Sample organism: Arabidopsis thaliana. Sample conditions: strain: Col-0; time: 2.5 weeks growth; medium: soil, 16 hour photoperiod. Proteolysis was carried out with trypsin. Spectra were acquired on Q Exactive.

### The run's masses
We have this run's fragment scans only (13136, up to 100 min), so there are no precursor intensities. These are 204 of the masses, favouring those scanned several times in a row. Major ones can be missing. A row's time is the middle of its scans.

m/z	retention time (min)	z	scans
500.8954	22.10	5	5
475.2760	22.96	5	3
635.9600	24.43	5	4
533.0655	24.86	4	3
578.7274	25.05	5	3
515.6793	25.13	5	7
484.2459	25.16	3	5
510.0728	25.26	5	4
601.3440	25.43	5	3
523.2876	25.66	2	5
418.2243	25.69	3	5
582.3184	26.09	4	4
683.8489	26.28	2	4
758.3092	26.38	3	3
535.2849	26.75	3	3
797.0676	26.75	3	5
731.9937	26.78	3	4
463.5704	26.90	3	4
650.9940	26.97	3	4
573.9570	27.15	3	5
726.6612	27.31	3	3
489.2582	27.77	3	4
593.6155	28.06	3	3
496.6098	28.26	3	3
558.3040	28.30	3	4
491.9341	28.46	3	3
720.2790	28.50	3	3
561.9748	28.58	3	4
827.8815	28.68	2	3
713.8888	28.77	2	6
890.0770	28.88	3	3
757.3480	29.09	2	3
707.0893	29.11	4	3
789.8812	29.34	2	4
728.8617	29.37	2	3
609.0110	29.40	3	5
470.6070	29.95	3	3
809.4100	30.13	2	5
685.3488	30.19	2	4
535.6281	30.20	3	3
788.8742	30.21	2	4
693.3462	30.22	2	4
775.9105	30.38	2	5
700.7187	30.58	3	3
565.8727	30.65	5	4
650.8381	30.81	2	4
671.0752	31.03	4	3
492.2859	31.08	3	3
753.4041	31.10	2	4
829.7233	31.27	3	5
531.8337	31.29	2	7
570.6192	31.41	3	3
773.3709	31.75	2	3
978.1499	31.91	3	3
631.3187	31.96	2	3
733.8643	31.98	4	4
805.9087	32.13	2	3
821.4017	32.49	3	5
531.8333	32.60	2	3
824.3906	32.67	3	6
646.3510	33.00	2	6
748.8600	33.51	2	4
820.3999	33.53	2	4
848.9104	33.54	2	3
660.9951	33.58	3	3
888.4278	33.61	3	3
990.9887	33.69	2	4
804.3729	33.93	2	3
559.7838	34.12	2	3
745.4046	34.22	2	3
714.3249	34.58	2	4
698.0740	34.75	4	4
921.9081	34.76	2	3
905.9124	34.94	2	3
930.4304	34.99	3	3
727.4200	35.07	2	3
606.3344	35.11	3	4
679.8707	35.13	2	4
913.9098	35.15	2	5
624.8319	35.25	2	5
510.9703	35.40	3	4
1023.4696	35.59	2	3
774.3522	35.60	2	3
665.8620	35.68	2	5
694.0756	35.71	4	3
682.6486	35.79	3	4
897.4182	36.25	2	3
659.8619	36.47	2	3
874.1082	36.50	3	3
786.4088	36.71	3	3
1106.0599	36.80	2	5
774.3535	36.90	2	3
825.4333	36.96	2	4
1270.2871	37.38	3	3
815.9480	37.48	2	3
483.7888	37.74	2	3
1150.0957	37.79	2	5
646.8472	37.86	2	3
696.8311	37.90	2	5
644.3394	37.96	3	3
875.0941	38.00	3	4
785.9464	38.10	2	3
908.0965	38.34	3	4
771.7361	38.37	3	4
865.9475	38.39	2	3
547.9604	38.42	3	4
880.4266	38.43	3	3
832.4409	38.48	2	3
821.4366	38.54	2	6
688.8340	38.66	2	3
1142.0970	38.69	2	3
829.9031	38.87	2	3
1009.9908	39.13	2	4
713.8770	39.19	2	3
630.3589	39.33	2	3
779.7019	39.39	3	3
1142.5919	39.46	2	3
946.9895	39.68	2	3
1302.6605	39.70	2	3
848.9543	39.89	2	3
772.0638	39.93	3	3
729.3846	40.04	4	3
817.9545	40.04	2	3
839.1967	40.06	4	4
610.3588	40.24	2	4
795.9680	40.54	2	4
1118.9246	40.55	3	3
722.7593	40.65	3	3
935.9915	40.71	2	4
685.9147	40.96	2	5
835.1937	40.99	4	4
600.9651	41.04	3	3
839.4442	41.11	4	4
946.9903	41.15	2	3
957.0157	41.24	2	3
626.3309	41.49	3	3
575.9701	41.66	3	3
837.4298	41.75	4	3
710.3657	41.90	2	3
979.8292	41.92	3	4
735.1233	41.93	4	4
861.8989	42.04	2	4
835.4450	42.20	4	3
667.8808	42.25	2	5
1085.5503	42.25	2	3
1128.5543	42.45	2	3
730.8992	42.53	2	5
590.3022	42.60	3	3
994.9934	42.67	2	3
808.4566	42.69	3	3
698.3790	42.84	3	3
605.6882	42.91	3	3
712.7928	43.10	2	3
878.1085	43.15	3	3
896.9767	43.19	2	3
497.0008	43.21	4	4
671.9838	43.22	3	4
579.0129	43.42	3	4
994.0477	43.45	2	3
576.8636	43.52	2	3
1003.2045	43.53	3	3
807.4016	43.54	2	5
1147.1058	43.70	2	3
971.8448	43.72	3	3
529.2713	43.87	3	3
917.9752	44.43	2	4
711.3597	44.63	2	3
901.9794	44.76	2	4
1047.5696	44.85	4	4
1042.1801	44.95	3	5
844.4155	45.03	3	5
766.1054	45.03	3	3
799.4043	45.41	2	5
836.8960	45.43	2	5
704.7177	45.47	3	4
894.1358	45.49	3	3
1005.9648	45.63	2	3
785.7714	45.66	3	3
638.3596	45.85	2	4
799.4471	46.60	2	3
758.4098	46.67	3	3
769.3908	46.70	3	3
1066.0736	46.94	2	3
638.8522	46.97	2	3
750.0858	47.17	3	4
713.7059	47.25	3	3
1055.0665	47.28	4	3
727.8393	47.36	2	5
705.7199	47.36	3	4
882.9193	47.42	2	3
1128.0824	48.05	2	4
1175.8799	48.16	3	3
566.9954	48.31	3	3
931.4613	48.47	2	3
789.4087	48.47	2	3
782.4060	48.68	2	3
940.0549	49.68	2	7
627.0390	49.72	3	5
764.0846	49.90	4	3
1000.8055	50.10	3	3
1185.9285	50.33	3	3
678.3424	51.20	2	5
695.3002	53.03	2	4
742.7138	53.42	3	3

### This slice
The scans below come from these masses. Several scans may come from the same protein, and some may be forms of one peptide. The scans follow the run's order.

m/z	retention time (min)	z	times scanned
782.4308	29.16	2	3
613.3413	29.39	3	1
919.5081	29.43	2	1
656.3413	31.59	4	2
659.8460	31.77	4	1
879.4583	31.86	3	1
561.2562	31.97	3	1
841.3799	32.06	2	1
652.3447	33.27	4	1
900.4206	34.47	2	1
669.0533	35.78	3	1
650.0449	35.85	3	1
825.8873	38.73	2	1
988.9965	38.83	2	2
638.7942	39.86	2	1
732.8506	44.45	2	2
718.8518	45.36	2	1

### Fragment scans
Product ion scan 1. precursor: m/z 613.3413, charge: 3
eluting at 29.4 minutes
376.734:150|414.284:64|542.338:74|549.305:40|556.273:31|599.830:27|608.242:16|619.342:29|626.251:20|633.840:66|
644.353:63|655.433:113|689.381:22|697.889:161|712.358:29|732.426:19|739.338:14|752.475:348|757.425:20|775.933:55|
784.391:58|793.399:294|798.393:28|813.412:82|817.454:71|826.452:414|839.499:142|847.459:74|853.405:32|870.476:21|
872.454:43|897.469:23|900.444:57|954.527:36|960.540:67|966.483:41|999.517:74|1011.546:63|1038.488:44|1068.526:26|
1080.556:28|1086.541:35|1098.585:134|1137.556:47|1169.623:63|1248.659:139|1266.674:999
Annotation: 542.338 is y5, 752.475 is y7, 376.734 is y7^2+, 839.499 is y8, 954.527 is y9, 1011.546 is y10, 1098.585 is y11, 1169.623 is y12, 1266.674 is y13, 633.840 is y13^2+, 697.889 is y14^2+, 775.933 is y16^2+, 826.452 is y17^2+, 999.517 is b11, 1086.541 is b12, 1080.556 is y11-H2O, 1248.659 is y13-H2O, 689.381 is y14-NH3^2+, 817.454 is y17-H2O^2+, 1068.526 is b12-H2O
Match: SVTGVKPASGDSPLQLGPK
How sure: 99%
Lower-ranked matches: n/a

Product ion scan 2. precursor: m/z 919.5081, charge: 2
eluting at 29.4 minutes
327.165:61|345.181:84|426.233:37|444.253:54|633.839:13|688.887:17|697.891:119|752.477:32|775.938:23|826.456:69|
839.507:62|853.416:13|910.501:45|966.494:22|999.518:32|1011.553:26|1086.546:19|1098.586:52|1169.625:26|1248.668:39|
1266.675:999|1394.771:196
The same neutral mass as scan 1, at another charge and at about the same time. Recurring here: that scan's y10, y11, y12, y13, y13^2+, y14^2+, y16^2+ and y17^2+.
Annotation: 752.477 is y7, 839.507 is y8, 1011.553 is y10, 1098.586 is y11, 1169.625 is y12, 1266.675 is y13, 633.839 is y13^2+, 1394.771 is y14, 697.891 is y14^2+, 775.938 is y16^2+, 826.456 is y17^2+, 345.181 is b4, 444.253 is b5, 999.518 is b11, 1086.546 is b12, 1248.668 is y13-H2O, 688.887 is y14-H2O^2+, 327.165 is b4-H2O, 426.233 is b5-H2O, 910.501 is precursor-H2O^2+
Match: SVTGVKPASGDSPLQLGPK
How sure: 99%
Lower-ranked matches: n/a

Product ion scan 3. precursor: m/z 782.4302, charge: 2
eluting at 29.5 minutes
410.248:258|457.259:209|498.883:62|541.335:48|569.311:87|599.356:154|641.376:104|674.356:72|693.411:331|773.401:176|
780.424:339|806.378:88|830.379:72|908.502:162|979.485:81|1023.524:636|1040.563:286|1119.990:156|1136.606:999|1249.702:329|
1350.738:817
Annotation: 693.411 is y6, 780.424 is y7, 908.502 is y8, 1023.524 is y9, 1136.606 is y10, 1249.702 is y11, 1350.738 is y12, 541.335 is b5, 410.248 is b4-H2O
Match: NVTILDQSPHQLAK
How sure: 99%
Lower-ranked matches: n/a

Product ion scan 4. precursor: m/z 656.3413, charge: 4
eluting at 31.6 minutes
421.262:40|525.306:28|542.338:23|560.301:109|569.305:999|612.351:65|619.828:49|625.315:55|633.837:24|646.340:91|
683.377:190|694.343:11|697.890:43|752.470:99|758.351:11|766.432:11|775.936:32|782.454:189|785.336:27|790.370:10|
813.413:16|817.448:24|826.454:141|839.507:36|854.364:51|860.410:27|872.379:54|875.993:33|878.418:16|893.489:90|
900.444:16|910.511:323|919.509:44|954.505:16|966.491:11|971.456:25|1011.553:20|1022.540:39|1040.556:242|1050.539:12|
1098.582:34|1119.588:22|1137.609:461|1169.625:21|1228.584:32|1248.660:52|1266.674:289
Relative to scan 1, the neutral mass is about 784.33 Da heavier. Recurring here: that scan's y10, y11, y12, y13, y13^2+, y14^2+, y16^2+ and y17^2+.
Annotation: 542.338 is y5, 752.470 is y7, 839.507 is y8, 1011.553 is y10, 1098.582 is y11, 1169.625 is y12, 1266.674 is y13, 633.837 is y13^2+, 697.890 is y14^2+, 775.936 is y16^2+, 826.454 is y17^2+, 875.993 is y18^2+, 919.509 is y19^2+, 421.262 is b4, 625.315 is b6, 785.336 is b7, 872.379 is b8, 971.456 is b9, 1228.584 is b12, 694.343 is b21^3+, 525.306 is y5-NH3, 1248.660 is y13-H2O, 817.448 is y17-H2O^2+, 910.511 is y19-H2O^2+, 854.364 is b8-H2O
Match: HGLIM(+15.99)GC(+57.02)SVTGVKPASGDSPLQLGPK
How sure: 99%
Lower-ranked matches: n/a

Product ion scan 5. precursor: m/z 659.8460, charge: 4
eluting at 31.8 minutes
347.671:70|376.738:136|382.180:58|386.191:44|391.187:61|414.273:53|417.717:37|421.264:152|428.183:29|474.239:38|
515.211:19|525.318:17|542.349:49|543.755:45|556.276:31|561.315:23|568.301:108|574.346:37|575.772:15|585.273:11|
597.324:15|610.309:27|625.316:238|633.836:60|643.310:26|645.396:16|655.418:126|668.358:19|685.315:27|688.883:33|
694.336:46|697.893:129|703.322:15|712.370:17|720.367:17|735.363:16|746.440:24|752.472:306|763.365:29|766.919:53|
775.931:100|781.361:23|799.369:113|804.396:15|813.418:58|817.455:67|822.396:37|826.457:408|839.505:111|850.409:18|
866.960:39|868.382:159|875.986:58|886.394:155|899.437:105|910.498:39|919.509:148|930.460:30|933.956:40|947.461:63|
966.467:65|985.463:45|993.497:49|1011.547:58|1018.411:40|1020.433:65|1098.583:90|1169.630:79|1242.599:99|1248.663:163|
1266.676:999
Compared with scan 4, the neutral mass is about 14.02 Da heavier. The peaks in common include scan 4's y12, y13, y13^2+, y14^2+, y16^2+, y17^2+, y18^2+ and y19^2+. Moved by the same mass: that scan's b7 to 799.369, b8 to 886.394, b9 to 985.463, b12 to 1242.599.
Annotation: 414.273 is y4, 655.418 is y6, 752.472 is y7, 376.738 is y7^2+, 839.505 is y8, 1011.547 is y10, 1098.583 is y11, 1169.630 is y12, 1266.676 is y13, 633.836 is y13^2+, 697.893 is y14^2+, 775.931 is y16^2+, 826.457 is y17^2+, 875.986 is y18^2+, 919.509 is y19^2+, 421.264 is b4, 568.301 is b5, 625.316 is b6, 799.369 is b7, 886.394 is b8, 985.463 is b9, 543.755 is b10^2+, 1242.599 is b12, 813.418 is b16^2+, 899.437 is b18^2+, 1248.663 is y13-H2O, 688.883 is y14-H2O^2+, 766.919 is y16-H2O^2+, 817.455 is y17-H2O^2+, 910.498 is y19-H2O^2+, 561.315 is b6-CH4SO, 735.363 is b7-CH4SO, 781.361 is b7-H2O, 822.396 is b8-CH4SO, 868.382 is b8-H2O, 804.396 is b16-H2O^2+, 933.956 is b19-H2O^2+, 597.324 is a6, 515.211 is internal PASGDS
Match: HGLIM(+15.99)GC(+71.04)SVTGVKPASGDSPLQLGPK
How sure: 75%
Lower-ranked matches: n/a

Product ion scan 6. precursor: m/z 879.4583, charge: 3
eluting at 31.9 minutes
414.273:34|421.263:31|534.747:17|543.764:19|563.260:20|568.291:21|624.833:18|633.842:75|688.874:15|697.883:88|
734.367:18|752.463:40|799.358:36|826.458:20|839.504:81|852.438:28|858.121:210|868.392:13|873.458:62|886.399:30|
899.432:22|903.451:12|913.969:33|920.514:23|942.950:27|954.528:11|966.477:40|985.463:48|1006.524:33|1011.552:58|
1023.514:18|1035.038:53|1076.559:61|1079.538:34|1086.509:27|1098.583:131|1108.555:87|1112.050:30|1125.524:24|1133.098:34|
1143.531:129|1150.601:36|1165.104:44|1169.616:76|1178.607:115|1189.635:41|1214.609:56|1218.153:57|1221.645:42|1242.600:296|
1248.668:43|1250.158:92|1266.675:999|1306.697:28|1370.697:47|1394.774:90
Relative to scan 4, the neutral mass is about 14.02 Da heavier. Shared peaks include scan 4's y8, y10, y11, y12, y13, y13^2+, y14^2+ and y17^2+. Shifted by that mass: scan 4's b7 to 799.358, b8 to 886.399, b9 to 985.463, b12 to 1242.600.
Annotation: 414.273 is y4, 752.463 is y7, 839.504 is y8, 954.528 is y9, 1011.552 is y10, 1098.583 is y11, 1169.616 is y12, 1266.675 is y13, 633.842 is y13^2+, 1394.774 is y14, 697.883 is y14^2+, 826.458 is y17^2+, 1006.524 is y20^2+, 1035.038 is y21^2+, 1108.555 is y22^2+, 1165.104 is y23^2+, 1221.645 is y24^2+, 1250.158 is y25^2+, 421.263 is b4, 568.291 is b5, 799.358 is b7, 886.399 is b8, 985.463 is b9, 1086.509 is b10, 543.764 is b10^2+, 1143.531 is b11, 1242.600 is b12, 1370.697 is b13, 734.367 is b14^2+, 899.432 is b18^2+, 942.950 is b19^2+, 1112.050 is b22^2+, 1248.668 is y13-H2O, 624.833 is y13-H2O^2+, 688.874 is y14-H2O^2+, 1076.559 is y22-CH4SO^2+, 1133.098 is y23-CH4SO^2+, 1218.153 is y25-CH4SO^2+, 868.392 is b8-H2O, 534.747 is b10-H2O^2+, 1079.538 is b11-CH4SO, 1125.524 is b11-H2O, 563.260 is b11-H2O^2+, 1178.607 is b12-CH4SO, 1306.697 is b13-CH4SO, 1214.609 is a12, 858.121 is precursor-CH4SO^3+, 873.458 is precursor-H2O^3+
Match: HGLIM(+15.99)GC(+71.04)SVTGVKPASGDSPLQLGPK
How sure: 90%
Lower-ranked matches: n/a

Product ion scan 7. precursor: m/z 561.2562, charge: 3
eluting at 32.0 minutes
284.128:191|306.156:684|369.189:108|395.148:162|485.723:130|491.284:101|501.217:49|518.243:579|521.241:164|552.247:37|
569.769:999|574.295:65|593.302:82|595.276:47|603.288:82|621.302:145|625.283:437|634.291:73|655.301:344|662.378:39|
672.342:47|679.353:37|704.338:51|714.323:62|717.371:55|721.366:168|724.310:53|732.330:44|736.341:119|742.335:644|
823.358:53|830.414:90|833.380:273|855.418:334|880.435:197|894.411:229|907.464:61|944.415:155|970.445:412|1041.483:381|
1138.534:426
Annotation: 306.156 is y2, 518.243 is y4, 655.301 is y5, 742.335 is y6, 855.418 is y7, 970.445 is y8, 485.723 is y8^2+, 1041.483 is y9, 521.241 is y9^2+, 1138.534 is y10, 569.769 is y10^2+, 634.291 is y11^2+, 501.217 is y4-NH3, 724.310 is y6-H2O, 625.283 is y11-H2O^2+, 621.302 is internal PADLSH
Match: DDALEPADLSHPDMR
How sure: 99%
Lower-ranked matches: n/a

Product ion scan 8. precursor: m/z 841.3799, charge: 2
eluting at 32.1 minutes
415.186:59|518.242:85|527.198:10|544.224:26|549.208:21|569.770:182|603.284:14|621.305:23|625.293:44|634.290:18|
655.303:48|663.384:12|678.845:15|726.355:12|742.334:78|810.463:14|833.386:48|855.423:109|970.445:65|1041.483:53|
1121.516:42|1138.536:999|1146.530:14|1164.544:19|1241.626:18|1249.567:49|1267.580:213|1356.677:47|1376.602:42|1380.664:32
Same neutral mass as scan 7, in a different charge state and at about the same time. Recurring here: scan 7's y5, y6, y7, y8, y9, y10, y10^2+ and y11^2+.
Annotation: 518.242 is y4, 655.303 is y5, 742.334 is y6, 855.423 is y7, 970.445 is y8, 1041.483 is y9, 1138.536 is y10, 569.770 is y10^2+, 1267.580 is y11, 634.290 is y11^2+, 1380.664 is y12, 726.355 is y13^2+, 415.186 is b4, 544.224 is b5, 1376.602 is b13, 1121.516 is y10-NH3, 1249.567 is y11-H2O, 625.293 is y11-H2O^2+, 621.305 is internal PADLSH
Match: DDALEPADLSHPDMR
How sure: 99%
Lower-ranked matches: n/a

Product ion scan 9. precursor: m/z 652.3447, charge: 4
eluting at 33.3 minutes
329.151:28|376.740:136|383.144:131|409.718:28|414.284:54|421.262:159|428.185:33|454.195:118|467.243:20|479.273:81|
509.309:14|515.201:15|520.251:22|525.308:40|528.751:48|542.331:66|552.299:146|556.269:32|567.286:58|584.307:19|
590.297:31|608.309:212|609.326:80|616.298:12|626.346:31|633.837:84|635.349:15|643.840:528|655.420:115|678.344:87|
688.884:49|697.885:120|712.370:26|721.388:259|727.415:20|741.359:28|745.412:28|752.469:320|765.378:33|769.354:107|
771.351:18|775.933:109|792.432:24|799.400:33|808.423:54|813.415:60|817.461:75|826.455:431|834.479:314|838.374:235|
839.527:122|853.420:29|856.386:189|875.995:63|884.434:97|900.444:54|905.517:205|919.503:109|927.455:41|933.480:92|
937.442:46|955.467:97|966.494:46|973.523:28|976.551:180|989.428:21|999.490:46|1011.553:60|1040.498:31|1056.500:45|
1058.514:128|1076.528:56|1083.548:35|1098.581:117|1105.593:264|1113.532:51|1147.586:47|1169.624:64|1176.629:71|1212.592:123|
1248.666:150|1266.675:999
Compared with scan 4, the neutral mass is about 15.99 Da lighter. The peaks in common include that scan's y12, y13, y13^2+, y14^2+, y16^2+, y17^2+, y18^2+ and y19^2+. Moved by the same mass: that scan's b6 to 609.326, b7 to 769.354, b8 to 856.386, b9 to 955.467, b12 to 1212.592.
Annotation: 542.331 is y5, 655.420 is y6, 752.469 is y7, 376.740 is y7^2+, 1011.553 is y10, 1098.581 is y11, 1169.624 is y12, 1266.675 is y13, 633.837 is y13^2+, 697.885 is y14^2+, 775.933 is y16^2+, 826.455 is y17^2+, 875.995 is y18^2+, 919.503 is y19^2+, 421.262 is b4, 552.299 is b5, 609.326 is b6, 769.354 is b7, 856.386 is b8, 955.467 is b9, 1056.500 is b10, 528.751 is b10^2+, 1113.532 is b11, 1212.592 is b12, 884.434 is b18^2+, 525.308 is y5-NH3, 1248.666 is y13-H2O, 688.884 is y14-H2O^2+, 817.461 is y17-H2O^2+, 838.374 is b8-H2O, 937.442 is b9-H2O, 741.359 is a7, 927.455 is a9, 509.309 is internal PLQLG
Match: HGLIMGC(+57.02)SVTGVKPASGDSPLQLGPK
How sure: 99%
Lower-ranked matches: n/a

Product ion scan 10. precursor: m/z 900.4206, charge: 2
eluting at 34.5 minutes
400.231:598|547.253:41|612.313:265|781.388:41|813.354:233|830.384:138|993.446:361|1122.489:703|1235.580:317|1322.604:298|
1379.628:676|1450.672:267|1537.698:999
Annotation: 400.231 is y3, 612.313 is y5, 830.384 is y6, 993.446 is y7, 1122.489 is y8, 1235.580 is y9, 1322.604 is y10, 1379.628 is y11, 1450.672 is y12, 1537.698 is y13, 813.354 is y6-NH3, 547.253 is b6-H2O
Match: YVSAGSIEYW(+31.99)PDPQR
How sure: 90%
Lower-ranked matches: n/a

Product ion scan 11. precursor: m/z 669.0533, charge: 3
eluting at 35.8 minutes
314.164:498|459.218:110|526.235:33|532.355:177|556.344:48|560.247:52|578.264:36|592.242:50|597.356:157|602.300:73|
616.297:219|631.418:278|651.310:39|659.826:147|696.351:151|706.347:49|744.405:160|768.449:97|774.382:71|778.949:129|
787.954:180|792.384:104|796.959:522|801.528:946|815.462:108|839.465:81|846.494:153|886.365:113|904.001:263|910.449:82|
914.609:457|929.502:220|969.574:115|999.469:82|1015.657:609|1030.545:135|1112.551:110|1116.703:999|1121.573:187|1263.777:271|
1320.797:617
Annotation: 631.418 is y5, 801.528 is y7, 914.609 is y8, 1015.657 is y9, 1116.703 is y10, 1263.777 is y11, 1320.797 is y12, 768.449 is y15^2+, 796.959 is y16^2+, 846.494 is y17^2+, 904.001 is y18^2+, 787.954 is y16-H2O^2+
Match: VVDVGGGTGFTTLGIVK(+57.02)TVK
How sure: 65%
Lower-ranked matches: VVDVGGGTGFTTLGIVKTVK(+57.02) - 5%

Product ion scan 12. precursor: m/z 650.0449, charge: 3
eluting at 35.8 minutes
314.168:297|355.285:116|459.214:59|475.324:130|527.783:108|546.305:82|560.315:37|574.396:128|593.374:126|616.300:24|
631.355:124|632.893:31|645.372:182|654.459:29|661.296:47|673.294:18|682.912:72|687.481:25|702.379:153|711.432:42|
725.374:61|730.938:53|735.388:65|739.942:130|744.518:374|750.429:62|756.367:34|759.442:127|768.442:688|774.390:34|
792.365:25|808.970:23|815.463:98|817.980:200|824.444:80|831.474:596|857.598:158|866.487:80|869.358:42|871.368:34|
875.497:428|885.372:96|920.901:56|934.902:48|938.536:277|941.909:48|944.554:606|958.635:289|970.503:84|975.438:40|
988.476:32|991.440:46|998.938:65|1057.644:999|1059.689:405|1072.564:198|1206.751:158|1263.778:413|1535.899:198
Annotation: 475.324 is y4, 574.396 is y5, 687.481 is y6, 857.598 is y8, 958.635 is y9, 1059.689 is y10, 1206.751 is y11, 1263.778 is y12, 682.912 is y13^2+, 711.432 is y14^2+, 739.942 is y15^2+, 1535.899 is y16, 768.442 is y16^2+, 817.980 is y17^2+, 875.497 is y18^2+, 314.168 is b3, 730.938 is y15-H2O^2+, 759.442 is y16-H2O^2+, 808.970 is y17-H2O^2+, 866.487 is y18-H2O^2+
Match: VVDVGGGTGFTTLGIVKTVK
How sure: 99%
Lower-ranked matches: n/a

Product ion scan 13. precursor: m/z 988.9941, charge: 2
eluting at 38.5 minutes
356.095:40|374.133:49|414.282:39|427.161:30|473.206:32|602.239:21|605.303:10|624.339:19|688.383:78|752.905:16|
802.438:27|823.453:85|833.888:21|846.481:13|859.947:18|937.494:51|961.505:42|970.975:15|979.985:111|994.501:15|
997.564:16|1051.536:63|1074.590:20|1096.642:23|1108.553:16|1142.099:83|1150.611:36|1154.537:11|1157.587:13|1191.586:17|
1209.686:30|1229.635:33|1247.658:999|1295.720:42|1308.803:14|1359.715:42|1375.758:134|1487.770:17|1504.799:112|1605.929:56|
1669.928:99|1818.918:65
Annotation: 823.453 is y7, 937.494 is y8, 1051.536 is y9, 1150.611 is y10, 1247.658 is y11, 624.339 is y11^2+, 1375.758 is y12, 688.383 is y12^2+, 1504.799 is y13, 752.905 is y13^2+, 802.438 is y14^2+, 859.947 is y15^2+, 602.239 is b5, 1154.537 is b10, 1229.635 is y11-H2O, 1487.770 is y13-NH3, 979.985 is precursor-H2O^2+
Match: EEDVEKPVNNPFSFLGR
How sure: 99%
Lower-ranked matches: n/a

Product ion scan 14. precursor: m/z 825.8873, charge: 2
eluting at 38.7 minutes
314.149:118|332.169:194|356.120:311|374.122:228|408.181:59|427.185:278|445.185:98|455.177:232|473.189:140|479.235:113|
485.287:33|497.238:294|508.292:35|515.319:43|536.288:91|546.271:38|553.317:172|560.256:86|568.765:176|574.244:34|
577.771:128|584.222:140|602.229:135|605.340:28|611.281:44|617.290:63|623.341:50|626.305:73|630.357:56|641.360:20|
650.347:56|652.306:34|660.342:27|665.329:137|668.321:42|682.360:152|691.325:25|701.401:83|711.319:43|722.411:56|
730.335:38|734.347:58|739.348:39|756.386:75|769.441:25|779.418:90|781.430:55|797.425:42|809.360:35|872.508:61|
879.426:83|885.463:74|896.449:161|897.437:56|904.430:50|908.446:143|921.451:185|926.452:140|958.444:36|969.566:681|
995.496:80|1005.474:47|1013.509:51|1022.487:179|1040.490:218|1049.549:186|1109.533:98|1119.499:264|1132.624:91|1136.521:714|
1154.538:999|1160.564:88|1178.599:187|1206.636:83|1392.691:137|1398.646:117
Compared with scan 13, the neutral mass is about 326.21 Da lighter. The peaks in common include that scan's b5 and b10. Moved by the same mass: scan 13's y7 to 497.238 (y4 here), y8 to 611.281 (y5 here), y11 to 921.451 (y8 here), y12 to 1049.549 (y9 here), y13 to 1178.599 (y10 here).
Annotation: 497.238 is y4, 611.281 is y5, 921.451 is y8, 1049.549 is y9, 1178.599 is y10, 1392.691 is y12, 374.122 is b3, 473.189 is b4, 602.229 is b5, 730.335 is b6, 926.452 is b8, 1040.490 is b9, 1154.538 is b10, 577.771 is b10^2+, 626.305 is b11^2+, 1398.646 is b12, 479.235 is y4-H2O, 904.430 is y8-NH3, 1160.564 is y10-H2O, 455.177 is b4-H2O, 584.222 is b5-H2O, 809.360 is b7-H2O, 908.446 is b8-H2O, 1022.487 is b9-H2O, 1136.521 is b10-H2O, 568.765 is b10-H2O^2+, 617.290 is b11-H2O^2+, 691.325 is b12-NH3^2+, 734.347 is b13-H2O^2+
Match: EEDVEKPVNNPFSF
How sure: 99%
Lower-ranked matches: n/a

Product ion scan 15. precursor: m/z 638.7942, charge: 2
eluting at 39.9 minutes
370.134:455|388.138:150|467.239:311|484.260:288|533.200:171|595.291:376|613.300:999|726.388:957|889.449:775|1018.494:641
Annotation: 484.260 is y3, 613.300 is y4, 726.388 is y5, 889.449 is y6, 1018.494 is y7, 388.138 is b3, 595.291 is y4-H2O
Match: EEEYIEW(+3.99)FK
How sure: 85%
Lower-ranked matches: n/a

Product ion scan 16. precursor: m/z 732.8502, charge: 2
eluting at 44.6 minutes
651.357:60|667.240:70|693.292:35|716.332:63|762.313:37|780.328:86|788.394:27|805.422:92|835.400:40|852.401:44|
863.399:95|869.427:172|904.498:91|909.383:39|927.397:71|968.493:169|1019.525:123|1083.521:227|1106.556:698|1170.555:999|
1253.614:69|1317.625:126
Annotation: 651.357 is y5, 869.427 is y6, 968.493 is y7, 1083.521 is y8, 1170.555 is y9, 1317.625 is y10, 805.422 is y6-CH4SO, 852.401 is y6-NH3, 904.498 is y7-CH4SO, 1019.525 is y8-CH4SO, 1106.556 is y9-CH4SO
Match: FFSDVW(+31.99)M(+15.99)LFPK
How sure: 80%
Lower-ranked matches: FFSDVW(+31.99)MLFP(+15.99)K - 5%

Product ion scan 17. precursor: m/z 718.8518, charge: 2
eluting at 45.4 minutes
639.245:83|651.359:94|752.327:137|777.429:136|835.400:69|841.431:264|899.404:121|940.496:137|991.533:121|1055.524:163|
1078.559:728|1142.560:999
Annotation: 651.359 is y5, 841.431 is y6, 940.496 is y7, 1055.524 is y8, 1142.560 is y9, 777.429 is y6-CH4SO, 991.533 is y8-CH4SO, 1078.559 is y9-CH4SO
Match: FFSDVW(+3.99)M(+15.99)LFPK
How sure: 80%
Lower-ranked matches: FFSDVW(+3.99)MLFP(+15.99)K - 10%

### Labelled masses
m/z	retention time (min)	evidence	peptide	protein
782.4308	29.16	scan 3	NVTILDQSPHQLAK	VTE3
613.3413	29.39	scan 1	SVTGVKPASGDSPLQLGPK	VTE3
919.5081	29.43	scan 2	SVTGVKPASGDSPLQLGPK	VTE3
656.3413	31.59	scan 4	HGLIM(+15.99)GC(+57.02)SVTGVKPASGDSPLQLGPK	VTE3
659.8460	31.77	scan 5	HGLIM(+15.99)GC(+71.04)SVTGVKPASGDSPLQLGPK (uncertain)	VTE3, if the peptide is right
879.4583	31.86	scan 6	HGLIM(+15.99)GC(+71.04)SVTGVKPASGDSPLQLGPK	VTE3
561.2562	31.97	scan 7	DDALEPADLSHPDMR	VTE3
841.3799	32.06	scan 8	DDALEPADLSHPDMR	VTE3
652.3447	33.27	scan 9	HGLIMGC(+57.02)SVTGVKPASGDSPLQLGPK	VTE3
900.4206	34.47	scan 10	YVSAGSIEYW(+31.99)PDPQR	VTE3
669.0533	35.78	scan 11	VVDVGGGTGFTTLGIVK(+57.02)TVK (uncertain)	VTE3, if the peptide is right
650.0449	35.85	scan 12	VVDVGGGTGFTTLGIVKTVK	VTE3
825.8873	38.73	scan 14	EEDVEKPVNNPFSF	VTE3
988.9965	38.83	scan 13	EEDVEKPVNNPFSFLGR	VTE3
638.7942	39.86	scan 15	EEEYIEW(+3.99)FK	VTE3
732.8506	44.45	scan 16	FFSDVW(+31.99)M(+15.99)LFPK (site uncertain)	VTE3
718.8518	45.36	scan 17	FFSDVW(+3.99)M(+15.99)LFPK (site uncertain)	VTE3

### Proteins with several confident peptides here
- Scans 1, 2, 3, 4, 6, 7, 8, 9, 10, 12, 13, 14, 15, 16 and 17: 10 peptides of 2-methyl-6-phytyl-1,4-hydroquinone methyltransferase, chloroplastic (VTE3, Q9LY74). These scans cover residues 99-133, 136-149, 179-193, 223-242 and 265-307 of its 338 residues. Scans 5 and 11 may belong here too.